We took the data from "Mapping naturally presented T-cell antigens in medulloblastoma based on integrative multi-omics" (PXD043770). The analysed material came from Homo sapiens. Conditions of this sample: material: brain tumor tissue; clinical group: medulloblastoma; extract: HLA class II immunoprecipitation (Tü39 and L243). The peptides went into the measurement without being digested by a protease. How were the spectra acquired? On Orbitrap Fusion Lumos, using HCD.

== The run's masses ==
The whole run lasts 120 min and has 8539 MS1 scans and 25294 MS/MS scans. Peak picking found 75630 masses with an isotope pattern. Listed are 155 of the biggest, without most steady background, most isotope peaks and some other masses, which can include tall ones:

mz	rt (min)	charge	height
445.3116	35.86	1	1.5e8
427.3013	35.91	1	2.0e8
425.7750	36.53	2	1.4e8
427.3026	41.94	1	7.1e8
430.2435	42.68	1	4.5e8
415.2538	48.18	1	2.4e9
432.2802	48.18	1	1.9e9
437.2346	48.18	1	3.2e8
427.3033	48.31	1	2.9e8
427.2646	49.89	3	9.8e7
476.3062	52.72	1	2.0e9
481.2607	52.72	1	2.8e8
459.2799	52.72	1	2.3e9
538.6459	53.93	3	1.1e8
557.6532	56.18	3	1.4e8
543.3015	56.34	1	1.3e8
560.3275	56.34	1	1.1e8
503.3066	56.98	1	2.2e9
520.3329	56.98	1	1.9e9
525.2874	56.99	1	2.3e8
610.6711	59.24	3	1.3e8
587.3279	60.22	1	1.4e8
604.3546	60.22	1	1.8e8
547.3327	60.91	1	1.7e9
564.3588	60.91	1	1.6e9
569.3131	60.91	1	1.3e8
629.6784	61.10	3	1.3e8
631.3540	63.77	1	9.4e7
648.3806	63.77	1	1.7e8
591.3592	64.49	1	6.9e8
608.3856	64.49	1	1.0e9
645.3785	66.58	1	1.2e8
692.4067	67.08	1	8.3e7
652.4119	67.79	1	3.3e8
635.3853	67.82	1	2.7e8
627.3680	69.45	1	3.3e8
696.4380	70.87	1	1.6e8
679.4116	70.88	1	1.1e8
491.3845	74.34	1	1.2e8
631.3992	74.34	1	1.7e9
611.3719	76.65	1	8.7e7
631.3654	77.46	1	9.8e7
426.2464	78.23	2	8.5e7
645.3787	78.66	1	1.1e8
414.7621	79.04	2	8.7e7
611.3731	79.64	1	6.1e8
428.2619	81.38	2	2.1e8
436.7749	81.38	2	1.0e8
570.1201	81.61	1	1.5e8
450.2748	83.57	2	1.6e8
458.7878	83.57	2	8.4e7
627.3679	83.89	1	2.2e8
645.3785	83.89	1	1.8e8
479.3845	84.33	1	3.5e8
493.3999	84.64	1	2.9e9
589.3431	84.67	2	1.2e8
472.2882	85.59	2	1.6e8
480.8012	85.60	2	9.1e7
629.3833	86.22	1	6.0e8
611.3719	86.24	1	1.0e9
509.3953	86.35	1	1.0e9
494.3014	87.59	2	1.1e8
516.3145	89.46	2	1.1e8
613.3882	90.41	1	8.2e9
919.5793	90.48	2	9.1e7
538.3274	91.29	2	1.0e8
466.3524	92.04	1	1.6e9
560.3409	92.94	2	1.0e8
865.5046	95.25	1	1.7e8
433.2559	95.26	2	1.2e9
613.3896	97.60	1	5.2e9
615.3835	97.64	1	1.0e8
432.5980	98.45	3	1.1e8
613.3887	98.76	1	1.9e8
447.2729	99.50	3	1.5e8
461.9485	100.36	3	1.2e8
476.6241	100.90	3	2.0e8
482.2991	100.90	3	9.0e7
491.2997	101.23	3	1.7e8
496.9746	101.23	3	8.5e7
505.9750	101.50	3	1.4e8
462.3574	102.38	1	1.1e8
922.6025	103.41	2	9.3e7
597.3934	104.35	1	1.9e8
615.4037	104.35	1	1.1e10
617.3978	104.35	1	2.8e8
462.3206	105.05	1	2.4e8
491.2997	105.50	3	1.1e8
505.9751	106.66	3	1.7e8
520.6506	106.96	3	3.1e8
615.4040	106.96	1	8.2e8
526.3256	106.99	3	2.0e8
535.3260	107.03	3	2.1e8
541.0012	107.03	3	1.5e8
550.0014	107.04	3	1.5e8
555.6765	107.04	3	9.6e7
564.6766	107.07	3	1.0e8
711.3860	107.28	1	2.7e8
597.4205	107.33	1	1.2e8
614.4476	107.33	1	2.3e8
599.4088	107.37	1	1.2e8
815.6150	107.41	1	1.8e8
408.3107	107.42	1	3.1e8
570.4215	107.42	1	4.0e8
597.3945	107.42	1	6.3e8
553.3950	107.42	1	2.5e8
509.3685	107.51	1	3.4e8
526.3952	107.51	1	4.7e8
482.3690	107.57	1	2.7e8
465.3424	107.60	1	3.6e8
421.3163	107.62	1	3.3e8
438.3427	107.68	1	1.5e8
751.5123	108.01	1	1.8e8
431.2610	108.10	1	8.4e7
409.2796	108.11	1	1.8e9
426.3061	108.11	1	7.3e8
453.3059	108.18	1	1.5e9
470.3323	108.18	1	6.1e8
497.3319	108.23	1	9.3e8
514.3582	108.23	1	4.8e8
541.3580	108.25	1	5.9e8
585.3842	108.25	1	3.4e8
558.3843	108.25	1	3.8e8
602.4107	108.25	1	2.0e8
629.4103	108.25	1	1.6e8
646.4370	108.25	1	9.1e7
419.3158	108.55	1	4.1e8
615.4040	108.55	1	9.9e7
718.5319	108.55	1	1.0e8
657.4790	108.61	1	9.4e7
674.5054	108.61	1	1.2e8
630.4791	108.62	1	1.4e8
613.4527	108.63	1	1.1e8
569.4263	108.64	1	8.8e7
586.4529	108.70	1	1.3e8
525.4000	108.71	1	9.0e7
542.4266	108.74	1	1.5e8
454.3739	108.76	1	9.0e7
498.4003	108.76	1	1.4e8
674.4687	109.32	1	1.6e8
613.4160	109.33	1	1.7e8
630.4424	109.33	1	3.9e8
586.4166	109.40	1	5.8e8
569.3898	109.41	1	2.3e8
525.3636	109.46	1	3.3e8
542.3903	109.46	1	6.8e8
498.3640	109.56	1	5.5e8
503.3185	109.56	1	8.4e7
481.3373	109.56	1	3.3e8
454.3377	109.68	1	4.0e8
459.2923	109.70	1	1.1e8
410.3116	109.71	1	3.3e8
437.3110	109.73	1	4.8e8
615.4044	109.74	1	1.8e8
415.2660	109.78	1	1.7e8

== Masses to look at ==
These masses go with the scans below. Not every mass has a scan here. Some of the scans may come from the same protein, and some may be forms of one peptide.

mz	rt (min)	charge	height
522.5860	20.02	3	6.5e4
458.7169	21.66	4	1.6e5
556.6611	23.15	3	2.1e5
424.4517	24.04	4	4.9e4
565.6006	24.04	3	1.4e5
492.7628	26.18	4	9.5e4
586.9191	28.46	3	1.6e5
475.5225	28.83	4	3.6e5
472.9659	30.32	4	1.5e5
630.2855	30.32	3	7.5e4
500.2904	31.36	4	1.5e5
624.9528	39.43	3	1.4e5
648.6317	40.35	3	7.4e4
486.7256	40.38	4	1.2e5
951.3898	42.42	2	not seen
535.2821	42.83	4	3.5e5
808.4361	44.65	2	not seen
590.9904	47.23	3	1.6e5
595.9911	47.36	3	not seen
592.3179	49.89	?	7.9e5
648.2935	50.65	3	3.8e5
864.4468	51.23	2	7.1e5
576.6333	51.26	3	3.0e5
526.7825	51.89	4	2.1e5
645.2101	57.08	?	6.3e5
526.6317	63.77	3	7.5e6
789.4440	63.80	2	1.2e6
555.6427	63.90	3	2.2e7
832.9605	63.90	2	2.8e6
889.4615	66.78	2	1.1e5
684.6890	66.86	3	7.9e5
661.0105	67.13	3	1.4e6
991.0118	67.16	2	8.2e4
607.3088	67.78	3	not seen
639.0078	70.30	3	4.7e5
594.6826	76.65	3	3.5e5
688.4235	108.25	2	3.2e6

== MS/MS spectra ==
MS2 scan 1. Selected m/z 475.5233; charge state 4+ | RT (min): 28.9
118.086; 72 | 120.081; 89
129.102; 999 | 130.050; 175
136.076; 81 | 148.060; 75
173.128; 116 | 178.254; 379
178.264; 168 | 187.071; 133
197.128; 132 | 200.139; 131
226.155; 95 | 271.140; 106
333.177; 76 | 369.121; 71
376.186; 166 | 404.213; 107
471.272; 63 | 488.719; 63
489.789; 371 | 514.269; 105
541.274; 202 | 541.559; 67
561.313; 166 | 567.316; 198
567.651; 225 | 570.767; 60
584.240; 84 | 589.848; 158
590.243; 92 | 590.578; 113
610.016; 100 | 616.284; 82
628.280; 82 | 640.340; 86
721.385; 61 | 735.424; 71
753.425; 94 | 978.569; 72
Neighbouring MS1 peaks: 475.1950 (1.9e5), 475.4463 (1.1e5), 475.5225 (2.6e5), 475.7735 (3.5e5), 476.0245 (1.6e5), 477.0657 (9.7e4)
Ions assigned:
m/z 333.18: y3 +KEG
m/z 404.21: y4 +A
m/z 541.27: y5 +H
m/z 271.14: y5^2
m/z 640.34: y6 +V
m/z 753.43: y7 +L
m/z 978.57: y9 +PK
m/z 489.79: y9^2
m/z 589.85: y11^2 +SL
m/z 735.42: y13^2 +YK
m/z 567.32: y15^3 +ET
m/z 610.02: y16^3 +K
m/z 200.14: b2 +AK
m/z 721.39: b6
m/z 187.07: y2-H2O
m/z 136.08: imm(Y)
m/z 567.65: y15^3+i
Peptide call: AKETYKSLPKLVHAKEG, confident
Source protein: Neurexin-1 (NRXN1, Q9ULB1)

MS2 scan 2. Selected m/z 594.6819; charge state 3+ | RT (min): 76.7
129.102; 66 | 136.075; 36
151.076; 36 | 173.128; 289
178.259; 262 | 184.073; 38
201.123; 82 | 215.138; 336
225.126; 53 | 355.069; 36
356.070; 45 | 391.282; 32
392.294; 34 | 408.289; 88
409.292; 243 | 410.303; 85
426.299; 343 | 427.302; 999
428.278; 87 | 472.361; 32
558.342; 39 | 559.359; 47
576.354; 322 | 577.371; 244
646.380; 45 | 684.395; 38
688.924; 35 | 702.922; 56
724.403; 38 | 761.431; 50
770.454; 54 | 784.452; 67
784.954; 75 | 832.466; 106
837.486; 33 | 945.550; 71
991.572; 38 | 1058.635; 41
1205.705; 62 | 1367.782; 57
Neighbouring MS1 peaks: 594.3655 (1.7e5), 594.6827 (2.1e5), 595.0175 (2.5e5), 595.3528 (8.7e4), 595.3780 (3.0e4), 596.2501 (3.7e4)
Ions assigned:
m/z 215.14: y2 +PV
m/z 761.43: y6
m/z 832.47: y7 +A
m/z 945.55: y8 +L
m/z 1058.64: y9 +I
m/z 1205.71: y10 +F
m/z 201.12: b2 +TV
m/z 724.40: b6
m/z 837.49: b7 +I
m/z 646.38: b11^2
m/z 702.92: b12^2 +L
m/z 784.45: b13^2 +Y
m/z 173.13: a2
m/z 136.08: imm(Y)
m/z 784.95: b13^2+i
Peptide call: TVTFKFILANRLYPV, confident
Source protein: V-type proton ATPase subunit S1 (ATP6AP1, Q15904)

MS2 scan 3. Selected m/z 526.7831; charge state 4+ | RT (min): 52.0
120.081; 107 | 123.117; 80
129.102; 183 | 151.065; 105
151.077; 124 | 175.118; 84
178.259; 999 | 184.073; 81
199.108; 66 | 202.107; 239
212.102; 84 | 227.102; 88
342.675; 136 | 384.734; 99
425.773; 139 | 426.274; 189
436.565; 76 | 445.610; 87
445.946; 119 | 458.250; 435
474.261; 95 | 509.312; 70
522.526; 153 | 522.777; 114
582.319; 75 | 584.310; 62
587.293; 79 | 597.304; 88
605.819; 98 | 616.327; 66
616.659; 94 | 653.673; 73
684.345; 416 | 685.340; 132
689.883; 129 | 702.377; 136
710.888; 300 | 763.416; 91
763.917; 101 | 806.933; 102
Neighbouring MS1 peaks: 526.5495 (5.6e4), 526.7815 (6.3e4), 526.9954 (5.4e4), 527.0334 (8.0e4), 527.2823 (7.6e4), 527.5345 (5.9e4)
Ions assigned:
m/z 175.12: y1 +R
m/z 458.25: y3 +PW
m/z 587.29: y4 +E
m/z 684.35: y5 +P
m/z 342.68: y5^2
m/z 689.88: y11^2
m/z 763.42: y12^2 +F
m/z 806.93: y13^2 +S
m/z 616.33: y15^3 +PH
m/z 605.82: b10^2
m/z 436.57: b11^3 +P
m/z 710.89: b12^2 +L
m/z 474.26: b12^3
m/z 597.30: b10-NH3^2
m/z 702.38: b12-NH3^2
m/z 522.53: precursor-NH3^4
m/z 199.11: internal EP-CO
m/z 227.10: internal EP
m/z 120.08: imm(F)
m/z 522.78: precursor-NH3^4+i
m/z 616.66: y15^3+i
m/z 763.92: y12^2+i
Peptide call: KEPHSFQSRLPLPEPWR, confident
Source protein: MYG1 exonuclease (MYG1, Q9HB07)

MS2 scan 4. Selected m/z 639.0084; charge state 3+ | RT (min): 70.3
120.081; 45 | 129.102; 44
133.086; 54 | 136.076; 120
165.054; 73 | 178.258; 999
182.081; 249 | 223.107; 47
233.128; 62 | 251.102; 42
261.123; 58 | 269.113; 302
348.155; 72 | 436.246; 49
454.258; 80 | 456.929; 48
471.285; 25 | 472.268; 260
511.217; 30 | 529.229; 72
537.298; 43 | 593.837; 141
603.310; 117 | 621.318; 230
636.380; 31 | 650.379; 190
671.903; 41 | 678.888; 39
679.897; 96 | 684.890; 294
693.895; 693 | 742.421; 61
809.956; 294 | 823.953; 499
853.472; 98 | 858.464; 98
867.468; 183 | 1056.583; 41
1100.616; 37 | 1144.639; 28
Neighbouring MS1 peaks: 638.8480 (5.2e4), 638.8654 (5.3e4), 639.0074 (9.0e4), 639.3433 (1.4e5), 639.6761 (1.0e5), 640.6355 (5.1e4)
Ions assigned:
m/z 182.08: y1 +Y
m/z 269.11: y2 +S
m/z 529.23: y4 +PY
m/z 537.30: b10^2
m/z 593.84: b11^2 +L
m/z 650.38: b12^2 +L
m/z 693.90: b13^2 +S
m/z 742.42: b14^2 +P
m/z 823.95: b15^2 +Y
m/z 867.47: b16^2 +S
m/z 251.10: y2-H2O
m/z 511.22: y4-H2O
m/z 684.89: b13-H2O^2
m/z 858.46: b16-H2O^2
m/z 233.13: internal PY-CO
m/z 261.12: internal PY
m/z 348.16: internal SPY
m/z 136.08: imm(Y)
Peptide call: SGPRRYTIAALLSPYSY, fairly confident
Source protein: Transthyretin (TTR, P02766)

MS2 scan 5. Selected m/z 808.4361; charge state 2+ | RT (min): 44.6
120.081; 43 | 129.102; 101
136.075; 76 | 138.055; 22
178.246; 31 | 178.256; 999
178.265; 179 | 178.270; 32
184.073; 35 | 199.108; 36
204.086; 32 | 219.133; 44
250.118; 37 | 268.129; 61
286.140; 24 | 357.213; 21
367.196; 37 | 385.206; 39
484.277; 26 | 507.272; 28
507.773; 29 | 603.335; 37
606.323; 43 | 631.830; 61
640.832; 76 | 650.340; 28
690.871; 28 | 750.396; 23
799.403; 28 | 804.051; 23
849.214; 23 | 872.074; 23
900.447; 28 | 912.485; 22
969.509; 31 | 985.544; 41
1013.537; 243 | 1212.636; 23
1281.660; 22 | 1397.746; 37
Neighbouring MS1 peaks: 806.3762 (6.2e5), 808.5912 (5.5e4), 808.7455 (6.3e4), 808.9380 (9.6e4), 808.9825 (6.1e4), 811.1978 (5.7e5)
Ions assigned:
m/z 219.13: y2 +VT
m/z 603.34: y6
m/z 199.11: b2 +TP
m/z 799.40: b8
m/z 900.45: b9 +T
m/z 1013.54: b10 +L
m/z 507.27: b10^2
m/z 606.32: b12^2 +PT
m/z 1397.75: b14 +SV
m/z 640.83: b13-H2O^2
m/z 985.54: a10
m/z 268.13: internal PTS-H2O
m/z 286.14: internal PTS
m/z 385.21: internal PTSV
m/z 484.28: internal PTSVV
m/z 507.77: b10^2+i
Peptide call: TPASSRAQTLPTSVVT, fairly confident; alternatively TPSASRAQTLPTSVVT, doubtful
Source protein: Spectrin beta chain, non-erythrocytic 1 (SPTBN1, Q01082)

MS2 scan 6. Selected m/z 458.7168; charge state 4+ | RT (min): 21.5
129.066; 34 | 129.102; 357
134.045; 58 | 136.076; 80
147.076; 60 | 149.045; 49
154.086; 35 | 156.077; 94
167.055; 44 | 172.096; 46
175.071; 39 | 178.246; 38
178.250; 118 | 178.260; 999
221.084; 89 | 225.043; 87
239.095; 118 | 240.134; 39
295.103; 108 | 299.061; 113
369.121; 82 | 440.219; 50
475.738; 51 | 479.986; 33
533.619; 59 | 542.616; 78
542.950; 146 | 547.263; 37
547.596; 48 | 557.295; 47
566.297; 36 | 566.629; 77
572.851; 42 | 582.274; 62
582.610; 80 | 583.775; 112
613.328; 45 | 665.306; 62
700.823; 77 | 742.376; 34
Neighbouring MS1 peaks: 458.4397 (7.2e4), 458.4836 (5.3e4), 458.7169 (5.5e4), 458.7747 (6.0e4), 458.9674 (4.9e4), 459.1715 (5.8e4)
Ions assigned:
m/z 156.08: y1 +H
m/z 613.33: y5
m/z 742.38: y6 +E
m/z 440.22: y7^2 +H
m/z 475.74: y8^2 +A
m/z 583.78: y10^2 +SE
m/z 665.31: y11^2 +Y
m/z 700.82: y12^2 +A
m/z 582.27: y15^3 +SEK
m/z 175.07: b2 +SS
m/z 147.08: a2
m/z 136.08: imm(Y)
m/z 582.61: y15^3+i
Peptide call: SSEKAYSEAHEISKEH, confident
Source protein: 14-3-3 protein gamma (YWHAG, P61981)

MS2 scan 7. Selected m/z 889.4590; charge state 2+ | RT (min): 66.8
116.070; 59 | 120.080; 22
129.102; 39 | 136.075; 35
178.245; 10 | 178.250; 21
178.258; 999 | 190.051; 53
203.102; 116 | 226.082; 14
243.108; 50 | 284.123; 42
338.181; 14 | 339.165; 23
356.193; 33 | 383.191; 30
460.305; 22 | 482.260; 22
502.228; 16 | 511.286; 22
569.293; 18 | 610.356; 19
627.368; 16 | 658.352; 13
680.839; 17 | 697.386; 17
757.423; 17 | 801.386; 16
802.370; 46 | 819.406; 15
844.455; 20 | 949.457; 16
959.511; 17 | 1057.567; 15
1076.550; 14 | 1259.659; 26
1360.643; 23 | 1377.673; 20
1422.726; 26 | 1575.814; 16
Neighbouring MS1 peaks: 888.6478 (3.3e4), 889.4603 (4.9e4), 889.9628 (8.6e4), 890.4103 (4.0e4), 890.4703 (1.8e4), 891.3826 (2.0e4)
Ions assigned:
m/z 116.07: y1 +P
m/z 203.10: y2 +S
m/z 959.51: y9
m/z 1259.66: y12 +SNV
m/z 1422.73: y13 +Y
m/z 243.11: b2 +QN
m/z 356.19: b3 +L
m/z 1377.67: b12
m/z 1575.81: b14 +VV
m/z 569.29: y6-H2O
m/z 226.08: b2-NH3
m/z 338.18: b3-H2O
m/z 339.17: b3-NH3
m/z 502.23: b4-NH3
m/z 801.39: b7-H2O
m/z 802.37: b7-NH3
m/z 1076.55: b9-H2O
m/z 1360.64: b12-NH3
m/z 284.12: internal PAD
m/z 383.19: internal PADV
m/z 482.26: internal PADVV
m/z 120.08: imm(F)
m/z 136.08: imm(Y)
Peptide call: QNLYSNVFKPADVVSP, fairly confident
Source protein: C3a anaphylatoxin chemotactic receptor (C3AR1, Q16581)

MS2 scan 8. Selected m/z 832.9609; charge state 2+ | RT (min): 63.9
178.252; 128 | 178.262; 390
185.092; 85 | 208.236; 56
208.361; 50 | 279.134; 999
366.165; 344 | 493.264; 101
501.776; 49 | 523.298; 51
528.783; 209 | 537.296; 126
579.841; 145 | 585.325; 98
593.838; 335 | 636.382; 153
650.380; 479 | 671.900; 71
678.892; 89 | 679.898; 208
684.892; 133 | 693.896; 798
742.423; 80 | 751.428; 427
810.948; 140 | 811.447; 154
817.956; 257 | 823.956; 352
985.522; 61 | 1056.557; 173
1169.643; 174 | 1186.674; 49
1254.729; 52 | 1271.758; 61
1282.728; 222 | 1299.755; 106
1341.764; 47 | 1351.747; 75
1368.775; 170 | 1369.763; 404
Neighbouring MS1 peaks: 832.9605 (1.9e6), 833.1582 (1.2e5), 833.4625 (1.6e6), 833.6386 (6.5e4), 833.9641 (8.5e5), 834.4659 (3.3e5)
Against scan 4, this peptide measures about 250.10 Da lighter. Shared peaks include scan 4's b10^2, b11^2, b12^2, b13^2 and b14^2. Shifted by that mass: scan 4's y4 to 279.13 (y2 here).
Ions assigned:
m/z 279.13: y2 +PY
m/z 366.17: y3 +S
m/z 501.78: b9^2
m/z 537.30: b10^2 +A
m/z 1186.67: b11 +L
m/z 593.84: b11^2
m/z 1299.76: b12 +L
m/z 650.38: b12^2
m/z 693.90: b13^2 +S
m/z 742.42: b14^2 +P
m/z 985.52: b9-NH3
m/z 493.26: b9-NH3^2
m/z 1056.56: b10-NH3
m/z 528.78: b10-NH3^2
m/z 1169.64: b11-NH3
m/z 585.33: b11-NH3^2
m/z 1282.73: b12-NH3
m/z 1368.78: b13-H2O
m/z 1369.76: b13-NH3
m/z 684.89: b13-H2O^2
m/z 1271.76: a12
m/z 823.96: precursor-H2O^2
m/z 185.09: internal SP
Peptide call: SGPRRYTIAALLSPY, fairly confident
Source protein: Transthyretin (TTR, P02766)

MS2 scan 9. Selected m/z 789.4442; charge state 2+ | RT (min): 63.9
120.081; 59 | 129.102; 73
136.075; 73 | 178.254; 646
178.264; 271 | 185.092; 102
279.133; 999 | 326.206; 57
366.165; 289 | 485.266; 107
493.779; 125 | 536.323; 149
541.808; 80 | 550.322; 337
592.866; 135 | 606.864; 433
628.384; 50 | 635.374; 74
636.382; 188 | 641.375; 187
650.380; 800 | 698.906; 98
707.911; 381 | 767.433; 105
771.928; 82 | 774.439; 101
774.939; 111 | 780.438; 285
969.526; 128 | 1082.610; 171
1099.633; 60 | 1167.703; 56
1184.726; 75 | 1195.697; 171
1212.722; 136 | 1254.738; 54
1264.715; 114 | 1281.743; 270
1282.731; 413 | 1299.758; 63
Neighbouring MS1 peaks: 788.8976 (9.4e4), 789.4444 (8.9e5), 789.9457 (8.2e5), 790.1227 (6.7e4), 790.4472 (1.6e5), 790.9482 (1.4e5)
Compared with scan 8, this peptide measures about 87.03 Da lighter. Recurring here: scan 8's y2 and y3. Moved by the same mass, divided by the ion's charge: scan 8's b10^2 to 493.78 (b9^2 here), b11 to 1099.63 (b10 here), b11^2 to 550.32 (b10^2 here), b12 to 1212.72 (b11 here), b12^2 to 606.86 (b11^2 here).
Ions assigned:
m/z 279.13: y2 +PY
m/z 366.17: y3 +S
m/z 493.78: b9^2
m/z 1099.63: b10 +L
m/z 550.32: b10^2
m/z 1212.72: b11 +L
m/z 606.86: b11^2
m/z 1299.76: b12 +S
m/z 650.38: b12^2
m/z 698.91: b13^2 +P
m/z 969.53: b9-NH3
m/z 485.27: b9-NH3^2
m/z 1082.61: b10-NH3
m/z 541.81: b10-NH3^2
m/z 1195.70: b11-NH3
m/z 1281.74: b12-H2O
m/z 1282.73: b12-NH3
m/z 641.38: b12-H2O^2
m/z 1184.73: a11
m/z 780.44: precursor-H2O^2
m/z 185.09: internal SP
m/z 136.08: imm(Y)
Peptide call: GPRRYTIAALLSPY, fairly confident
Source protein: Transthyretin (TTR, P02766)

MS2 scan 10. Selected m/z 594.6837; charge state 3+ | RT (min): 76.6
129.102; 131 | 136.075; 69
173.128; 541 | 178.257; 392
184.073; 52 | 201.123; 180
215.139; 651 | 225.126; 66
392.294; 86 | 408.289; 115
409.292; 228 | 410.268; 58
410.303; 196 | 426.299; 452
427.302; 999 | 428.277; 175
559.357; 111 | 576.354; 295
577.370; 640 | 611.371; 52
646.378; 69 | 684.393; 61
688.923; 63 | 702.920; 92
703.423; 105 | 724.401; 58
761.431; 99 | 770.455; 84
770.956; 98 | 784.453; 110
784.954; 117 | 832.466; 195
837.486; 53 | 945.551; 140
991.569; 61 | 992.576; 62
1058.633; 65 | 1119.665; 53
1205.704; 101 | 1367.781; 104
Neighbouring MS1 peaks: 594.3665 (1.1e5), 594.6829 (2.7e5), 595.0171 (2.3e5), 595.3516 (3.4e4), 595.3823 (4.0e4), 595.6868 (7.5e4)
Same precursor as scan 2 and at about the same time. The peaks in common include that scan's b12^2, b13^2, y2, y6, y7, y8, y9 and y10.
Ions assigned:
m/z 215.14: y2 +PV
m/z 761.43: y6
m/z 832.47: y7 +A
m/z 945.55: y8 +L
m/z 1058.63: y9 +I
m/z 1205.70: y10 +F
m/z 201.12: b2 +TV
m/z 724.40: b6
m/z 837.49: b7 +I
m/z 646.38: b11^2
m/z 702.92: b12^2 +L
m/z 784.45: b13^2 +Y
m/z 173.13: a2
m/z 136.08: imm(Y)
m/z 703.42: b12^2+i
m/z 784.95: b13^2+i
Peptide call: TVTFKFILANRLYPV, confident
Source protein: V-type proton ATPase subunit S1 (ATP6AP1, Q15904)

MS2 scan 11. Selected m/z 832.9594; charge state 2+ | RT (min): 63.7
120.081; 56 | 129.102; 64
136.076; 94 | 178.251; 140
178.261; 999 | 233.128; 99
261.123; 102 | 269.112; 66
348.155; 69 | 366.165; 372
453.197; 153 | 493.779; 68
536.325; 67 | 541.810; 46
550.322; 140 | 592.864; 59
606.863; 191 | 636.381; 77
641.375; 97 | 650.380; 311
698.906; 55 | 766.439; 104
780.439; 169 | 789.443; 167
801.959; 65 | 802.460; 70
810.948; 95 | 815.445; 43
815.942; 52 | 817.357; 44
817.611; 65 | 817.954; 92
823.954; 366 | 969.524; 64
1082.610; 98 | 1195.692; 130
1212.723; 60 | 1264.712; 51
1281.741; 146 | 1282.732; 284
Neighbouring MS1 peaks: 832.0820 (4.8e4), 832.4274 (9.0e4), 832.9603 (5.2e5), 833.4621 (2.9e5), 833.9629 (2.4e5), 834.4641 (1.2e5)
Against scan 9, this peptide measures about 87.03 Da heavier. The peaks in common include scan 9's b9^2, b10^2, b11, b11^2, b12^2 and b13^2. Moved by the same mass: that scan's y2 to 366.17 (y3 here), y3 to 453.20 (y4 here).
Ions assigned:
m/z 269.11: y2 +YS
m/z 366.17: y3 +P
m/z 453.20: y4 +S
m/z 493.78: b9^2
m/z 550.32: b10^2 +L
m/z 1212.72: b11 +L
m/z 606.86: b11^2
m/z 650.38: b12^2 +S
m/z 698.91: b13^2 +P
m/z 780.44: b14^2 +Y
m/z 348.16: y3-H2O
m/z 969.52: b9-NH3
m/z 1082.61: b10-NH3
m/z 541.81: b10-NH3^2
m/z 1195.69: b11-NH3
m/z 1281.74: b12-H2O
m/z 1282.73: b12-NH3
m/z 641.38: b12-H2O^2
m/z 823.95: precursor-H2O^2
m/z 233.13: internal PY-CO
m/z 261.12: internal PY
m/z 136.08: imm(Y)
Peptide call: GPRRYTIAALLSPYS, fairly confident
Source protein: Transthyretin (TTR, P02766)

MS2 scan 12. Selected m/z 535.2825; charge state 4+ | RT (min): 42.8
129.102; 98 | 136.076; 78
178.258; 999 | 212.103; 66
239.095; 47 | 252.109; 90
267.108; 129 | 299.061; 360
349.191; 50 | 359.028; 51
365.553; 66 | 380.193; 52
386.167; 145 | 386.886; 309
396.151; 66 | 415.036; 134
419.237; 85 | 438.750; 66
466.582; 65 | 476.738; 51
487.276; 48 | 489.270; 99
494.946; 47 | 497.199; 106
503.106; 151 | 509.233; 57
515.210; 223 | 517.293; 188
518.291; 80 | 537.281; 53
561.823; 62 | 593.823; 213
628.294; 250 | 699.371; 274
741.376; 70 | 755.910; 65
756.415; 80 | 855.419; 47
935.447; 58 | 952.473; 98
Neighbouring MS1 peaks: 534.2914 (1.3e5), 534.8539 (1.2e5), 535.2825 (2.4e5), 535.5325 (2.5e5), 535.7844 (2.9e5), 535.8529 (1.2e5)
Ions assigned:
m/z 386.17: y3 +HET
m/z 515.21: y4 +E
m/z 628.29: y5 +L
m/z 741.38: y6 +L
m/z 855.42: y7 +N
m/z 952.47: y8 +P
m/z 476.74: y8^2
m/z 252.11: b2 +HN
m/z 537.28: b9^2
m/z 593.82: b10^2 +L
m/z 466.58: b12^3 +PN
m/z 755.91: b13^2 +L
m/z 497.20: y4-H2O
m/z 935.45: y8-NH3
m/z 380.19: internal LEH
m/z 396.15: internal EHE
m/z 509.23: internal LEHE
m/z 136.08: imm(Y)
m/z 756.42: b13^2+i
Peptide call: HNVGYKKM[+15.9949]VLPNLLEHET, confident
Source protein: Secreted frizzled-related protein 1 (SFRP1, Q8N474)

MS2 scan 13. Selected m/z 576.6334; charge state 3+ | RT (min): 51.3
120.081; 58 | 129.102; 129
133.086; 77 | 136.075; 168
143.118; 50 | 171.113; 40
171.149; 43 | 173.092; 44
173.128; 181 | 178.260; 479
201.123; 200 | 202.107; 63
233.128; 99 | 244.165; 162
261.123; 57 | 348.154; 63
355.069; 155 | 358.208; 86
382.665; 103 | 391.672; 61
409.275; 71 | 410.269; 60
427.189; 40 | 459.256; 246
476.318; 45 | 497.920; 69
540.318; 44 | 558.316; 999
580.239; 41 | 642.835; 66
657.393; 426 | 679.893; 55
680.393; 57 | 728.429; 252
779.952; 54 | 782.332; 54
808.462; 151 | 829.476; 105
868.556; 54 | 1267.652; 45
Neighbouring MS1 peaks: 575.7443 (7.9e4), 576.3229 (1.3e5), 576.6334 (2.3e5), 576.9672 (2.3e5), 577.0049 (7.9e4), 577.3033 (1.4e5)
Ions assigned:
m/z 244.17: y2 +PK
m/z 358.21: y3 +N
m/z 459.26: y4 +T
m/z 657.39: y6 +VV
m/z 728.43: y7 +A
m/z 829.48: y8 +T
m/z 1267.65: y12
m/z 201.12: b2 +LS
m/z 129.10: y1-H2O
m/z 540.32: y5-H2O
m/z 173.13: a2
m/z 143.12: internal AV-CO
m/z 171.11: internal AV
m/z 173.09: internal TA
m/z 233.13: internal PY-CO
m/z 261.12: internal PY
m/z 348.15: internal SPY
m/z 136.08: imm(Y)
Peptide call: LSPYSYSTTAVVTNPK, confident
Source protein: Transthyretin (TTR, P02766)

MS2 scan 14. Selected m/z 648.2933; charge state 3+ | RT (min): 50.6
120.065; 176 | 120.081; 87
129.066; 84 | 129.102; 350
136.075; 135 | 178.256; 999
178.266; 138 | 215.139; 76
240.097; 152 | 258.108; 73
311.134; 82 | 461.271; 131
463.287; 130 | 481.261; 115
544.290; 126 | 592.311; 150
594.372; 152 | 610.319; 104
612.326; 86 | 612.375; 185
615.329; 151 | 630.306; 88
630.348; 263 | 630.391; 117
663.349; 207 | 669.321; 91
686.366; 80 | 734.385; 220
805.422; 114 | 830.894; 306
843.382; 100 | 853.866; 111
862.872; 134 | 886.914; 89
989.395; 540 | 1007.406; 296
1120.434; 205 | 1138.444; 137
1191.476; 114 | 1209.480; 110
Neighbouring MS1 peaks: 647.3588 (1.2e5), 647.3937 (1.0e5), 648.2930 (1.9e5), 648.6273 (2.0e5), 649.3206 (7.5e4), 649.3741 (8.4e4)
Ions assigned:
m/z 120.07: y1 +T
m/z 461.27: y4 +KNV
m/z 592.31: y5 +M
m/z 663.35: y6 +A
m/z 734.39: y7 +A
m/z 805.42: y8 +A
m/z 843.38: y15^2
m/z 258.11: b2 +EQ
m/z 1007.41: b8
m/z 1138.44: b9 +M
m/z 1209.48: b10 +A
m/z 862.87: b15^2
m/z 240.10: b2-H2O
m/z 311.13: b3-H2O
m/z 989.40: b8-H2O
m/z 1120.43: b9-H2O
m/z 1191.48: b10-H2O
m/z 853.87: b15-H2O^2
m/z 136.08: imm(Y)
Peptide call: EQAERYDDMAAAMKNVT, confident
Source protein: 14-3-3 protein gamma (YWHAG, P61981)

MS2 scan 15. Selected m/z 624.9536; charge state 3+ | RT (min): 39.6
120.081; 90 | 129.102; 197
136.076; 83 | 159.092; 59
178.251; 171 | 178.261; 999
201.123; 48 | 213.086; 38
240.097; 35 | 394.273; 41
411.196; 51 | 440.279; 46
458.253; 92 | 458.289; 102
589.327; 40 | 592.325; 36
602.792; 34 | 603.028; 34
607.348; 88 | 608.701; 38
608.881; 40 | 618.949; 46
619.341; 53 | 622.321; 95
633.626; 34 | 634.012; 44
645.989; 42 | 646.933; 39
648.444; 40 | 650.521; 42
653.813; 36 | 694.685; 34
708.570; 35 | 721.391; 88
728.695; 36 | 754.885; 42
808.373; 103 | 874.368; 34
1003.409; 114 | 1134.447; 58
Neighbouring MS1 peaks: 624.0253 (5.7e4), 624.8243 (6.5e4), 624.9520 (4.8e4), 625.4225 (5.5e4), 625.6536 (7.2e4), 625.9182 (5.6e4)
Ions assigned:
m/z 622.32: y5
m/z 721.39: y6 +V
m/z 808.37: y13^2
m/z 129.10: y1-H2O
m/z 240.10: b2-H2O
m/z 874.37: b7-H2O
m/z 1003.41: b8-H2O
m/z 1134.45: b9-H2O
m/z 618.95: precursor-H2O^3
m/z 136.08: imm(Y)
Peptide call: EQAERYDEMVESMKK, tentative
Source protein: 14-3-3 protein epsilon (YWHAE, P62258), if the peptide is right

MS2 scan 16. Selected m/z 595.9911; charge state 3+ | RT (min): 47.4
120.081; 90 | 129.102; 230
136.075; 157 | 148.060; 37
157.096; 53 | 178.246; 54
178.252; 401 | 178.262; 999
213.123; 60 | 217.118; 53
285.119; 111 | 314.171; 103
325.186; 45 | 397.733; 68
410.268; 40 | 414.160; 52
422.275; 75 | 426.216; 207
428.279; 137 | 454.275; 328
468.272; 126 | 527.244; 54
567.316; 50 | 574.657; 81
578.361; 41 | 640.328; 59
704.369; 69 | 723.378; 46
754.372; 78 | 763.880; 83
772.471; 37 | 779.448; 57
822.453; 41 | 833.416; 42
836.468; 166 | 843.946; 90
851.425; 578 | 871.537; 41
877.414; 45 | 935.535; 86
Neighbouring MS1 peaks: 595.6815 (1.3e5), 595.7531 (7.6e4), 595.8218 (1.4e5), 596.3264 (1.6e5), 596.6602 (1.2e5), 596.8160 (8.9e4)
Ions assigned:
m/z 148.06: y1 +E
m/z 285.12: y2 +H
m/z 414.16: y3 +E
m/z 527.24: y4 +L
m/z 640.33: y5 +L
m/z 754.37: y6 +N
m/z 851.43: y7 +P
m/z 426.22: y7^2
m/z 843.95: y14^2
m/z 157.10: b2 +VG
m/z 723.38: b6
m/z 822.45: b7 +V
m/z 935.54: b8 +L
m/z 468.27: b8^2
m/z 833.42: y7-H2O
m/z 871.54: b8-CH4SO
m/z 129.10: a2
m/z 574.66: precursor-CH4SO^3
m/z 325.19: internal LPN
m/z 567.32: internal PNLLE
m/z 704.37: internal PNLLEH
m/z 136.08: imm(Y)
Peptide call: VGYKKM[+15.9949]VLPNLLEHE, confident
Source protein: Secreted frizzled-related protein 1 (SFRP1, Q8N474)

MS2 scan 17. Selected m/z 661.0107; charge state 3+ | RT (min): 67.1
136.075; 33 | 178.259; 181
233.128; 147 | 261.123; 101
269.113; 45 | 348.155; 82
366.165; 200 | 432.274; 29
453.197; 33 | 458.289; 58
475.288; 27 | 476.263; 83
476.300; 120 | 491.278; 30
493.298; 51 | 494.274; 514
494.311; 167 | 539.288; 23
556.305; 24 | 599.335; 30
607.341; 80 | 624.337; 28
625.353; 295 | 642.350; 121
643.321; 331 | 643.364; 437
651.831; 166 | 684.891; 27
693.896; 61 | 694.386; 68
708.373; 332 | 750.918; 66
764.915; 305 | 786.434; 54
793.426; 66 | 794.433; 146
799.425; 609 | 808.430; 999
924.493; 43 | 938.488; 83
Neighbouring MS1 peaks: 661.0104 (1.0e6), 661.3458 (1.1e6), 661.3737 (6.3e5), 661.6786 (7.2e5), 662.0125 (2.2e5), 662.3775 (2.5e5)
Relative to scan 11, the neutral mass is about 316.11 Da heavier. Shared peaks include that scan's y2, y3 and y4. Moved by the same mass, divided by the ion's charge: scan 11's b9^2 to 651.83 (b12^2 here), b10^2 to 708.37 (b13^2 here), b11^2 to 764.92 (b14^2 here), b12^2 to 808.43 (b15^2 here), b14^2 to 938.49 (b17^2 here).
Ions assigned:
m/z 269.11: y2 +YS
m/z 366.17: y3 +P
m/z 453.20: y4 +S
m/z 651.83: b12^2
m/z 708.37: b13^2 +L
m/z 764.92: b14^2 +L
m/z 808.43: b15^2 +S
m/z 938.49: b17^2 +PY
m/z 348.16: y3-H2O
m/z 643.32: b12-NH3^2
m/z 799.43: b15-H2O^2
m/z 233.13: internal PY-CO
m/z 261.12: internal PY
m/z 136.08: imm(Y)
Peptide call: NDSGPRRYTIAALLSPYS, fairly confident
Source protein: Transthyretin (TTR, P02766)

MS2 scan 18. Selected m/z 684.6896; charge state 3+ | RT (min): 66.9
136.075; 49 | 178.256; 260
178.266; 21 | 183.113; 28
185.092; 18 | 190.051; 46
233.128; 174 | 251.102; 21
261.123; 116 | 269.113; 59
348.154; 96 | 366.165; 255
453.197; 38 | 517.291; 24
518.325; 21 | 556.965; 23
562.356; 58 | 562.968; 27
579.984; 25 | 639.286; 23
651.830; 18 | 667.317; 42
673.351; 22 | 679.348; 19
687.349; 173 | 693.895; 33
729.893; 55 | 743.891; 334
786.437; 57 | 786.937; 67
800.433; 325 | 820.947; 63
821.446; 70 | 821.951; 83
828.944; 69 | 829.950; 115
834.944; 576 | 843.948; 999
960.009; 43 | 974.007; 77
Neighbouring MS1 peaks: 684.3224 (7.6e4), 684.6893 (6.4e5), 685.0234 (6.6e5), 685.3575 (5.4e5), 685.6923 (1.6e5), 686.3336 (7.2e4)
Against scan 17, this peptide measures about 71.04 Da heavier. The peaks in common include that scan's y2, y3 and y4. Moved by the same mass, divided by the ion's charge: that scan's b12^2 to 687.35 (b13^2 here), b13^2 to 743.89 (b14^2 here), b14^2 to 800.43 (b15^2 here), b15^2 to 843.95 (b16^2 here), b17^2 to 974.01 (b18^2 here).
Ions assigned:
m/z 269.11: y2 +YS
m/z 366.17: y3 +P
m/z 453.20: y4 +S
m/z 821.45: y8
m/z 651.83: b12^2
m/z 687.35: b13^2 +A
m/z 743.89: b14^2 +L
m/z 800.43: b15^2 +L
m/z 843.95: b16^2 +S
m/z 974.01: b18^2 +PY
m/z 251.10: y2-H2O
m/z 348.15: y3-H2O
m/z 834.94: b16-H2O^2
m/z 185.09: internal SP
m/z 233.13: internal PY-CO
m/z 261.12: internal PY
m/z 136.08: imm(Y)
Peptide call: ANDSGPRRYTIAALLSPYS, fairly confident
Source protein: Transthyretin (TTR, P02766)

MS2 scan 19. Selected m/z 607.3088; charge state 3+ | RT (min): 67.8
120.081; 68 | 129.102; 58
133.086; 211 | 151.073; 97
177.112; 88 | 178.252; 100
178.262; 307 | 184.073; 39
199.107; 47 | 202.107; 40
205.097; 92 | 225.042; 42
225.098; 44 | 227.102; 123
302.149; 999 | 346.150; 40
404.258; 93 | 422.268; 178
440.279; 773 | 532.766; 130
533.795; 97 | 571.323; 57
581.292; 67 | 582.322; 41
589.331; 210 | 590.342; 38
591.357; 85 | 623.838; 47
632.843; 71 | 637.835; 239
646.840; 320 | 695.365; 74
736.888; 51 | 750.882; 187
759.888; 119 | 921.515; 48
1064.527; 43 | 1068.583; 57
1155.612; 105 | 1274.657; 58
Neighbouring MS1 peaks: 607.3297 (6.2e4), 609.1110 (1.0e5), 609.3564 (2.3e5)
Ions assigned:
m/z 205.10: y1 +W
m/z 302.15: y2 +P
m/z 227.10: b2 +EP
m/z 646.84: b11^2
m/z 695.37: b12^2 +P
m/z 759.89: b13^2 +E
m/z 346.15: b3-H2O
m/z 1064.53: b9-H2O
m/z 532.77: b9-H2O^2
m/z 581.29: b10-H2O^2
m/z 1274.66: b11-H2O
m/z 637.84: b11-H2O^2
m/z 750.88: b13-H2O^2
m/z 199.11: a2
m/z 225.10: internal HS
m/z 120.08: imm(F)
Peptide call: EPHSFQSRLPLPEPW, fairly confident
Source protein: MYG1 exonuclease (MYG1, Q9HB07)

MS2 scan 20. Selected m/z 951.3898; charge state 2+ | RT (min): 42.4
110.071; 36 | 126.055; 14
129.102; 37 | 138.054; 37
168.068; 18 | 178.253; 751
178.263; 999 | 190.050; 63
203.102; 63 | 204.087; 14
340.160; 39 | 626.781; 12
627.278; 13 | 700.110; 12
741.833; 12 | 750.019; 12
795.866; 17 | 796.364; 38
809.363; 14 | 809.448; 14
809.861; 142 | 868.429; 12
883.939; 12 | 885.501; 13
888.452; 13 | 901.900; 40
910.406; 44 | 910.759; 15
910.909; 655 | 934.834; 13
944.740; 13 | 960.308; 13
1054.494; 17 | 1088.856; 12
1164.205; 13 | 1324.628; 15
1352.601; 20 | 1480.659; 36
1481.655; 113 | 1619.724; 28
Ions assigned: none
Peptide call: no reliable match

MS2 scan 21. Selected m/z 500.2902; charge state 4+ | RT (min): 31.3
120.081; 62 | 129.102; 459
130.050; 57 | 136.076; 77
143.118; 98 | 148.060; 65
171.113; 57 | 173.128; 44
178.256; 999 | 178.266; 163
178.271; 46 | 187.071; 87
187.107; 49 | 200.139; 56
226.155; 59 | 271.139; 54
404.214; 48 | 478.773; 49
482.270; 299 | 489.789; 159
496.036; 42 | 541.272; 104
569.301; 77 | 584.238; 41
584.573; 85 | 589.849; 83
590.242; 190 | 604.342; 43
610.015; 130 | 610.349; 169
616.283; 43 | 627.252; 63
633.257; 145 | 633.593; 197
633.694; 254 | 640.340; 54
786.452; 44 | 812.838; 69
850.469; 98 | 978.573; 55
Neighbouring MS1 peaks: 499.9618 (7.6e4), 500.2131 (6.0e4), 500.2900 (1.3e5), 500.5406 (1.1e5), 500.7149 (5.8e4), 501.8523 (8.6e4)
Against scan 1, the neutral mass is about 99.07 Da heavier. Recurring here: that scan's y4, y5, y5^2, y6, y9, y9^2, y11^2 and y16^3.
Ions assigned:
m/z 404.21: y4
m/z 541.27: y5 +H
m/z 271.14: y5^2
m/z 640.34: y6 +V
m/z 978.57: y9 +PKL
m/z 489.79: y9^2
m/z 589.85: y11^2 +SL
m/z 850.47: y15^2
m/z 610.02: y16^3 +K
m/z 633.69: y17^3 +A
m/z 171.11: b2 +VA
m/z 187.07: y2-H2O
m/z 143.12: a2
m/z 496.04: precursor-NH3^4
m/z 136.08: imm(Y)
m/z 610.35: y16^3+i
Peptide call: VAKETYKSLPKLVHAKEG, fairly confident
Source protein: Neurexin-1 (NRXN1, Q9ULB1)

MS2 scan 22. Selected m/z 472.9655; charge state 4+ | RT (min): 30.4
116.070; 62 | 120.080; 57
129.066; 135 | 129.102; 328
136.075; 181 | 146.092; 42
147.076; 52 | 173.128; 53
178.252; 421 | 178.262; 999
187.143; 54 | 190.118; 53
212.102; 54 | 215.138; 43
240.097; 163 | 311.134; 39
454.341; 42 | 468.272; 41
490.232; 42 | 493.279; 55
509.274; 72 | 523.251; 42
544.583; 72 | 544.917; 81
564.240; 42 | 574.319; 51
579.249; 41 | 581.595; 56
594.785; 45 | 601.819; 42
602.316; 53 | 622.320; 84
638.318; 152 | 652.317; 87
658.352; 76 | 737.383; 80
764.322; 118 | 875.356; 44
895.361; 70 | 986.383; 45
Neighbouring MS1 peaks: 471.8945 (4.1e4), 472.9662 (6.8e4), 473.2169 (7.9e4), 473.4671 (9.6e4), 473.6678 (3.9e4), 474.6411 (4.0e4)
Ions assigned:
m/z 509.27: y4
m/z 638.32: y5 +E
m/z 737.38: y6 +V
m/z 544.58: y13^3
m/z 129.10: y1-H2O
m/z 574.32: y5-CH4SO
m/z 490.23: y8-H2O^2
m/z 240.10: b2-H2O
m/z 311.13: b3-H2O
m/z 875.36: b7-NH3
m/z 136.08: imm(Y)
m/z 544.92: y13^3+i
Peptide call: EQAERYDEMVESM[+15.9949]KK, fairly confident
Source protein: 14-3-3 protein epsilon (YWHAE, P62258)

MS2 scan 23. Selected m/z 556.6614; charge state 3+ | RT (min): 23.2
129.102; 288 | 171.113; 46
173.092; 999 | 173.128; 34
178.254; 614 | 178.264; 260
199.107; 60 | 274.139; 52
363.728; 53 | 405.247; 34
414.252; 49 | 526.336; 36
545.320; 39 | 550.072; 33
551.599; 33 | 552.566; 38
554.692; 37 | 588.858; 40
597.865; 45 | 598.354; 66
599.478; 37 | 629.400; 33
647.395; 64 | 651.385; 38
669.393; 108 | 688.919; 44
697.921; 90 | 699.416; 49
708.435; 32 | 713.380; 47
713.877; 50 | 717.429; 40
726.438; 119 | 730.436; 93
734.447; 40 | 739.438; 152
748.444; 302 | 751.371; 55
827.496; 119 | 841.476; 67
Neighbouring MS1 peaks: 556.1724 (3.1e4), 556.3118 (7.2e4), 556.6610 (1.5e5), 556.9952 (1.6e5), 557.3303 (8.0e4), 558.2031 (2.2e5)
Ions assigned:
m/z 173.09: y2 +PG
m/z 274.14: y3 +T
m/z 841.48: y9
m/z 199.11: b2 +TP
m/z 526.34: b5 +AKK
m/z 363.73: b7^2 +TV
m/z 827.50: b8 +T
m/z 414.25: b8^2
m/z 597.87: b12^2
m/z 647.40: b13^2 +V
m/z 697.92: b14^2 +T
m/z 748.44: b15^2 +T
m/z 708.44: b7-H2O
m/z 405.25: b8-H2O^2
m/z 588.86: b12-H2O^2
m/z 688.92: b14-H2O^2
m/z 739.44: b15-H2O^2
m/z 171.11: a2
Peptide call: TPAKKTVTPAKAVTTPG, confident
Source protein: Nucleolin (NCL, P19338)

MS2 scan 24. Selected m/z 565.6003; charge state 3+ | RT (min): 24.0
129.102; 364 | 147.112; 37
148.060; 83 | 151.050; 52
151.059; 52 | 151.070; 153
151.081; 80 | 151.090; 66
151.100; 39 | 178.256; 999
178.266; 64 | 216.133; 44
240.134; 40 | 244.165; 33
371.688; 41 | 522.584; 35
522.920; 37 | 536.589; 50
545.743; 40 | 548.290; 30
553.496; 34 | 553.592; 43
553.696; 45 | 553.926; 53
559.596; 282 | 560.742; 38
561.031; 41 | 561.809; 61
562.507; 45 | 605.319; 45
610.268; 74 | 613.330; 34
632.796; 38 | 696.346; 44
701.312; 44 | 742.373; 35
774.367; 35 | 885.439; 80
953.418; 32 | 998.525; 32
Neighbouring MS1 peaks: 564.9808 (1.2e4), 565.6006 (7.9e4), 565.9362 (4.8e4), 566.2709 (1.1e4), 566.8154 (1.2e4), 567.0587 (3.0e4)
Against scan 6, the neutral mass is about 137.06 Da lighter. Shifted by that mass, divided by the ion's charge: scan 6's y6 to 605.32 (y5 here), y7^2 to 371.69 (y6^2 here), y15^3 to 536.59 (y14^3 here).
Ions assigned:
m/z 148.06: y1 +E
m/z 605.32: y5
m/z 742.37: y6 +H
m/z 371.69: y6^2
m/z 696.35: y12^2
m/z 536.59: y14^3 +SE
m/z 953.42: b9
m/z 545.74: b10^2 +H
m/z 610.27: b11^2 +E
m/z 774.37: b14^2 +ISK
m/z 701.31: b13-H2O^2
m/z 559.60: precursor-H2O^3
Peptide call: SSEKAYSEAHEISKE, fairly confident
Source protein: 14-3-3 protein gamma (YWHAG, P61981)

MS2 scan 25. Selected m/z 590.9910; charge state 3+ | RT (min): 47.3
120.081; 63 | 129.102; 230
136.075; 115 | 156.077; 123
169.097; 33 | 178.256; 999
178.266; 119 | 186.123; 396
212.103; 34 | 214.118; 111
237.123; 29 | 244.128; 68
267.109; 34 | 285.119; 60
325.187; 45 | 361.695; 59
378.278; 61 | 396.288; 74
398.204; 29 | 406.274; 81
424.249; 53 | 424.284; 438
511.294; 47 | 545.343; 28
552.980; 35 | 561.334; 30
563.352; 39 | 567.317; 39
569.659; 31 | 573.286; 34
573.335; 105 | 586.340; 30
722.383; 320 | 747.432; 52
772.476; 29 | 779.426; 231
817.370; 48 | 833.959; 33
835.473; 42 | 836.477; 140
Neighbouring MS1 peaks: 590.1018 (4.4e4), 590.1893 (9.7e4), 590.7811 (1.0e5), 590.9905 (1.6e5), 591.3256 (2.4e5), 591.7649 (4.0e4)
Ions assigned:
m/z 156.08: y1 +H
m/z 285.12: y2 +E
m/z 398.20: y3 +L
m/z 511.29: y4 +L
m/z 722.38: y6 +PN
m/z 361.70: y6^2
m/z 835.47: y7 +L
m/z 779.43: y13^2
m/z 214.12: b2 +NV
m/z 267.11: y2-H2O
m/z 747.43: y13-CH4SO^2
m/z 186.12: a2
m/z 569.66: precursor-CH4SO^3
m/z 325.19: internal LPN
m/z 567.32: internal PNLLE
m/z 136.08: imm(Y)
Peptide call: NVGYKKM[+15.9949]VLPNLLEH, confident
Source protein: Secreted frizzled-related protein 1 (SFRP1, Q8N474)

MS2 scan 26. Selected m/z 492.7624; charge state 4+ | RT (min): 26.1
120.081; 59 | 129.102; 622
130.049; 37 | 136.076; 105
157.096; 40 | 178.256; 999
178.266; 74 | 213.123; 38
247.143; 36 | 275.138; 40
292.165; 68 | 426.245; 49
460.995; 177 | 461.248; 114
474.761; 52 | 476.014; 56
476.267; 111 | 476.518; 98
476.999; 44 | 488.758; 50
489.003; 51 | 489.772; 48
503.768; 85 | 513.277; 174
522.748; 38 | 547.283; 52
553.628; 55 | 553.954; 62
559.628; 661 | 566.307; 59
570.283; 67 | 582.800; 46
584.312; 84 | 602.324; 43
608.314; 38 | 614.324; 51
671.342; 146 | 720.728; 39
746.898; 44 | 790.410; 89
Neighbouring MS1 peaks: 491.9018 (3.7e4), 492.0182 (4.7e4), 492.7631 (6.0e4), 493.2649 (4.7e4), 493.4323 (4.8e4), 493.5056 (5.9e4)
Ions assigned:
m/z 213.12: y2 +PP
m/z 426.25: y4 +GR
m/z 513.28: y5 +S
m/z 584.31: y6 +A
m/z 671.34: y7 +S
m/z 746.90: y14^2
m/z 790.41: y15^2 +S
m/z 559.63: y16^3 +P
m/z 602.32: y17^3 +K
m/z 292.17: b2 +YK
m/z 566.31: y6-H2O
m/z 275.14: b2-NH3
m/z 136.08: imm(Y)
Peptide call: YKPSYSRSKSISASGRPP, confident
Source protein: Bridge-like lipid transfer protein family member 1 (BLTP1, Q2LD37)

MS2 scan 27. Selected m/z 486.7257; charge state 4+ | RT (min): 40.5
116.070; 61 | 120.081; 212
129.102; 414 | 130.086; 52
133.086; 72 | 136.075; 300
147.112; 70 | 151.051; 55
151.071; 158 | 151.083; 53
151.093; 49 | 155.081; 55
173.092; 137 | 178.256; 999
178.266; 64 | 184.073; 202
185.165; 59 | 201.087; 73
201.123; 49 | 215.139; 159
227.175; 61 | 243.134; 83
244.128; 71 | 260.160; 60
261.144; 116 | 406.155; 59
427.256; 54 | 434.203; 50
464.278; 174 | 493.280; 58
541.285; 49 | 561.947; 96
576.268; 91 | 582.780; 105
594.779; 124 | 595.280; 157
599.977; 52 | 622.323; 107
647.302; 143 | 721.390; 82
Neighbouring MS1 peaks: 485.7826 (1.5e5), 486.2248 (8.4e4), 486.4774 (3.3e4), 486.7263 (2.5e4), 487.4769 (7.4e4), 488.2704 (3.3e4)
Ions assigned:
m/z 147.11: y1 +K
m/z 493.28: y4 +SMK
m/z 622.32: y5 +E
m/z 721.39: y6 +V
m/z 201.09: b2 +AE
m/z 129.10: y1-H2O
m/z 130.09: y1-NH3
m/z 173.09: a2
m/z 136.08: imm(Y)
Peptide call: AEQAERYDEMVESMKK, fairly confident
Source protein: 14-3-3 protein epsilon (YWHAE, P62258)

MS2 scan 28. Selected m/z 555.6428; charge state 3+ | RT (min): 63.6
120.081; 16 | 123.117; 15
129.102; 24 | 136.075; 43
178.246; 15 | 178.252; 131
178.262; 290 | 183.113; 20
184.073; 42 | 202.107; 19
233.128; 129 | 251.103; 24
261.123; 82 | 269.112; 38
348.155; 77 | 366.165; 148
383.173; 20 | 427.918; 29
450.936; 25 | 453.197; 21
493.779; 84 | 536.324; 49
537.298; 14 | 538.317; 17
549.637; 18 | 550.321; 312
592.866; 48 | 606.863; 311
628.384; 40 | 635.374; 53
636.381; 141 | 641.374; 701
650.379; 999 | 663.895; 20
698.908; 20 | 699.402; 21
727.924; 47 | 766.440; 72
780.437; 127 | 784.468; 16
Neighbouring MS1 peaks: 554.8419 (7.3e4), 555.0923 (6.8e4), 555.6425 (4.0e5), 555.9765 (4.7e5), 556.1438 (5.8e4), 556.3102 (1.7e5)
The same neutral mass as scan 11, in a different charge state and at about the same time. Shared peaks include scan 11's b10^2, b11^2, b12^2, b13^2, b14^2, y2, y3 and y4.
Ions assigned:
m/z 269.11: y2 +YS
m/z 366.17: y3 +P
m/z 453.20: y4 +S
m/z 493.78: b9^2
m/z 550.32: b10^2 +L
m/z 606.86: b11^2 +L
m/z 650.38: b12^2 +S
m/z 698.91: b13^2 +P
m/z 780.44: b14^2 +Y
m/z 251.10: y2-H2O
m/z 348.16: y3-H2O
m/z 641.37: b12-H2O^2
m/z 549.64: precursor-H2O^3
m/z 233.13: internal PY-CO
m/z 261.12: internal PY
m/z 136.08: imm(Y)
Peptide call: GPRRYTIAALLSPYS, fairly confident
Source protein: Transthyretin (TTR, P02766)

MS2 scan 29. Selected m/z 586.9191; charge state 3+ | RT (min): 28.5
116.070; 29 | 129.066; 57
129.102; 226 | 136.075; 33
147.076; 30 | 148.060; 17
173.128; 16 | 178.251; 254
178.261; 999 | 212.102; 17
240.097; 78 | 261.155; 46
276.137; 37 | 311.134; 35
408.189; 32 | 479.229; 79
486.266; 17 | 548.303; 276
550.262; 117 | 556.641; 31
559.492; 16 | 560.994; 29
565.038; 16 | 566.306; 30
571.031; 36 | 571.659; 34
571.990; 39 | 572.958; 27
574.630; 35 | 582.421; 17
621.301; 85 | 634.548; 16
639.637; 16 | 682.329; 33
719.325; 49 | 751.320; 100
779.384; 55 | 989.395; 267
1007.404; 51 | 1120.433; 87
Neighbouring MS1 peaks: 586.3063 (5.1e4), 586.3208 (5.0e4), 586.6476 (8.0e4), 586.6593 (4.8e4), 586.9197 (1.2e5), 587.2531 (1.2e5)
Compared with scan 14, this peptide measures about 184.12 Da lighter. Shared peaks include scan 14's b8. Moved by the same mass, divided by the ion's charge: that scan's y5 to 408.19 (y3 here), y6 to 479.23 (y4 here), y7 to 550.26 (y5 here), y8 to 621.30 (y6 here), y15^2 to 751.32 (y13^2 here).
Ions assigned:
m/z 261.16: y2 +KN
m/z 408.19: y3 +M[+15.9949]
m/z 479.23: y4 +A
m/z 550.26: y5 +A
m/z 621.30: y6 +A
m/z 751.32: y13^2
m/z 1007.40: b8
m/z 486.27: y5-CH4SO
m/z 719.33: y13-CH4SO^2
m/z 240.10: b2-H2O
m/z 311.13: b3-H2O
m/z 989.40: b8-H2O
m/z 1120.43: b9-H2O
m/z 136.08: imm(Y)
Peptide call: EQAERYDDMAAAM[+15.9949]KN, confident
Source protein: 14-3-3 protein gamma (YWHAG, P61981)

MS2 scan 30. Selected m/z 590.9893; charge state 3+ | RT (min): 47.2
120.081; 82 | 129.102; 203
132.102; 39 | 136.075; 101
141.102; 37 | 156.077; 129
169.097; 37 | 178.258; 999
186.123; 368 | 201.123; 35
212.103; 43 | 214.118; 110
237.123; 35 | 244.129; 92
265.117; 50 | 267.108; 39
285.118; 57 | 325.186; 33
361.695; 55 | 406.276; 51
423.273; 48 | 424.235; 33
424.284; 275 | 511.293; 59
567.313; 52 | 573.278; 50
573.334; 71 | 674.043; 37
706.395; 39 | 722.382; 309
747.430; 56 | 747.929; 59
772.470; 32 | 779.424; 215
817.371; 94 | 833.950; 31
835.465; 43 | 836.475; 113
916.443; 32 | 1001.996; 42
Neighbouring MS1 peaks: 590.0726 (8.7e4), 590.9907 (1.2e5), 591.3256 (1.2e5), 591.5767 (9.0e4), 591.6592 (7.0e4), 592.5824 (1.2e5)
Same precursor as scan 25 and at about the same time. Recurring here: scan 25's b2, y1, y2, y6, y6^2, y7 and y13^2.
Ions assigned:
m/z 156.08: y1 +H
m/z 285.12: y2 +E
m/z 722.38: y6
m/z 361.70: y6^2
m/z 835.47: y7 +L
m/z 779.42: y13^2
m/z 214.12: b2 +NV
m/z 267.11: y2-H2O
m/z 747.43: y13-CH4SO^2
m/z 186.12: a2
m/z 325.19: internal LPN
m/z 567.31: internal PNLLE
m/z 136.08: imm(Y)
m/z 747.93: y13-CH4SO^2+i
Peptide call: NVGYKKM[+15.9949]VLPNLLEH, fairly confident
Source protein: Secreted frizzled-related protein 1 (SFRP1, Q8N474)

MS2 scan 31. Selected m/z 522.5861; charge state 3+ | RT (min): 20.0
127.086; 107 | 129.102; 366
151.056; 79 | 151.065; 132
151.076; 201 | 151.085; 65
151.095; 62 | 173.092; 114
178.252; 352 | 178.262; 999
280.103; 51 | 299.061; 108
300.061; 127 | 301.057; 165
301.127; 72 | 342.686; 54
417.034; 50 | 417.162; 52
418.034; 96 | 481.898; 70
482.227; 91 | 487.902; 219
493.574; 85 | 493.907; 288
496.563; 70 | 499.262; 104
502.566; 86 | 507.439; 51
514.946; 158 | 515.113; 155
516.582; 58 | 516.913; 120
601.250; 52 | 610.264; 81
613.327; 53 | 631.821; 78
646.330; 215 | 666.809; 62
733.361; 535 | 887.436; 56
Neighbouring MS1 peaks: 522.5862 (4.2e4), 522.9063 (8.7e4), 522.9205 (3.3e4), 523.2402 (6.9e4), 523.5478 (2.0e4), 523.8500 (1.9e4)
Against scan 24, the neutral mass is about 129.04 Da lighter. Shared peaks include scan 24's b11^2. Shifted by that mass, divided by the ion's charge: scan 24's y6 to 613.33 (y5 here), y12^2 to 631.82 (y11^2 here), y14^3 to 493.57 (y13^3 here).
Ions assigned:
m/z 613.33: y5
m/z 342.69: y6^2 +A
m/z 631.82: y11^2
m/z 493.57: y13^3 +SE
m/z 610.26: b11^2
m/z 666.81: b12^2 +I
m/z 129.10: y1-H2O
m/z 516.58: precursor-H2O^3
m/z 516.91: precursor-NH3^3
Peptide call: SSEKAYSEAHEISK, fairly confident
Source protein: 14-3-3 protein gamma (YWHAG, P61981)

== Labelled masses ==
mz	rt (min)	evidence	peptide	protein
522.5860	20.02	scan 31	SSEKAYSEAHEISK	YWHAG
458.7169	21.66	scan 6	SSEKAYSEAHEISKEH	YWHAG
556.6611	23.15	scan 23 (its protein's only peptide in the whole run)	TPAKKTVTPAKAVTTPG	NCL (rests on one peptide)
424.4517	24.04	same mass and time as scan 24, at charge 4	SSEKAYSEAHEISKE	YWHAG
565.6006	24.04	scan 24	SSEKAYSEAHEISKE	YWHAG
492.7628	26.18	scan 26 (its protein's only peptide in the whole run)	YKPSYSRSKSISASGRPP	BLTP1 (rests on one peptide)
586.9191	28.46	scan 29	EQAERYDDMAAAM[+15.9949]KN	YWHAG
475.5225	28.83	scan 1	AKETYKSLPKLVHAKEG	NRXN1
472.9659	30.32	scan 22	EQAERYDEMVESM[+15.9949]KK	YWHAE
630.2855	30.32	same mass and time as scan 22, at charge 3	EQAERYDEMVESM[+15.9949]KK	YWHAE
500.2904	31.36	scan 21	VAKETYKSLPKLVHAKEG	NRXN1
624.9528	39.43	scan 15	EQAERYDEMVESMKK (uncertain)	YWHAE, if the peptide is right
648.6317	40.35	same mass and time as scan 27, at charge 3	AEQAERYDEMVESMKK	YWHAE
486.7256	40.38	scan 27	AEQAERYDEMVESMKK	YWHAE
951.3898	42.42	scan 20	unknown	-
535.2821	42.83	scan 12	HNVGYKKM[+15.9949]VLPNLLEHET	SFRP1
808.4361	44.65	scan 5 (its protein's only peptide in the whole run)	TPASSRAQTLPTSVVT	SPTBN1 (rests on one peptide)
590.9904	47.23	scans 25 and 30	NVGYKKM[+15.9949]VLPNLLEH	SFRP1
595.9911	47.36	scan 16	VGYKKM[+15.9949]VLPNLLEHE	SFRP1
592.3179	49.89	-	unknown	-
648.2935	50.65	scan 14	EQAERYDDMAAAMKNVT	YWHAG
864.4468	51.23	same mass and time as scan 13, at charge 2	LSPYSYSTTAVVTNPK	TTR
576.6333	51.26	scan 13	LSPYSYSTTAVVTNPK	TTR
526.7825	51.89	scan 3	KEPHSFQSRLPLPEPWR	MYG1
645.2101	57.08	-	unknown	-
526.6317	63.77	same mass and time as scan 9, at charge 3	GPRRYTIAALLSPY	TTR
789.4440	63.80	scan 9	GPRRYTIAALLSPY	TTR
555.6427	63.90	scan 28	GPRRYTIAALLSPYS	TTR
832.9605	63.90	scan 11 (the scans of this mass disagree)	GPRRYTIAALLSPYS	TTR
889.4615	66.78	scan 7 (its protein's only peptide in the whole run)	QNLYSNVFKPADVVSP	C3AR1 (rests on one peptide)
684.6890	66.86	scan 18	ANDSGPRRYTIAALLSPYS	TTR
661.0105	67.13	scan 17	NDSGPRRYTIAALLSPYS	TTR
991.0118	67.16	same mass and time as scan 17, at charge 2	NDSGPRRYTIAALLSPYS	TTR
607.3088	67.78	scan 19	EPHSFQSRLPLPEPW	MYG1
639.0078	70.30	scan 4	SGPRRYTIAALLSPYSY	TTR
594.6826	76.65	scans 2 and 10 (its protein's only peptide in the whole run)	TVTFKFILANRLYPV	ATP6AP1 (rests on one peptide)
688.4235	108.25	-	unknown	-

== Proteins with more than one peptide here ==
- Scans 1 and 21: 2 peptides of Neurexin-1 (NRXN1, Q9ULB1). These scans cover residues 1031-1048 of its 1477 residues.
- Scans 3 and 19: 2 peptides of MYG1 exonuclease (MYG1, Q9HB07). These scans cover residues 308-324 of its 376 residues.
- Scans 4, 8, 9, 11, 13, 17, 18 and 28: 7 peptides of Transthyretin (TTR, P02766). These scans cover residues 117-146 of its 147 residues.
- Scans 6, 14, 24, 29 and 31: 5 peptides of 14-3-3 protein gamma (YWHAG, P61981). These scans cover residues 15-31 and 149-164 of its 247 residues.
- Scans 12, 16, 25 and 30: 3 peptides of Secreted frizzled-related protein 1 (SFRP1, Q8N474). These scans cover residues 69-86 of its 314 residues.
- Scans 22 and 27: 2 peptides of 14-3-3 protein epsilon (YWHAE, P62258). These scans cover residues 14-29 of its 255 residues. Scan 15 may belong here too.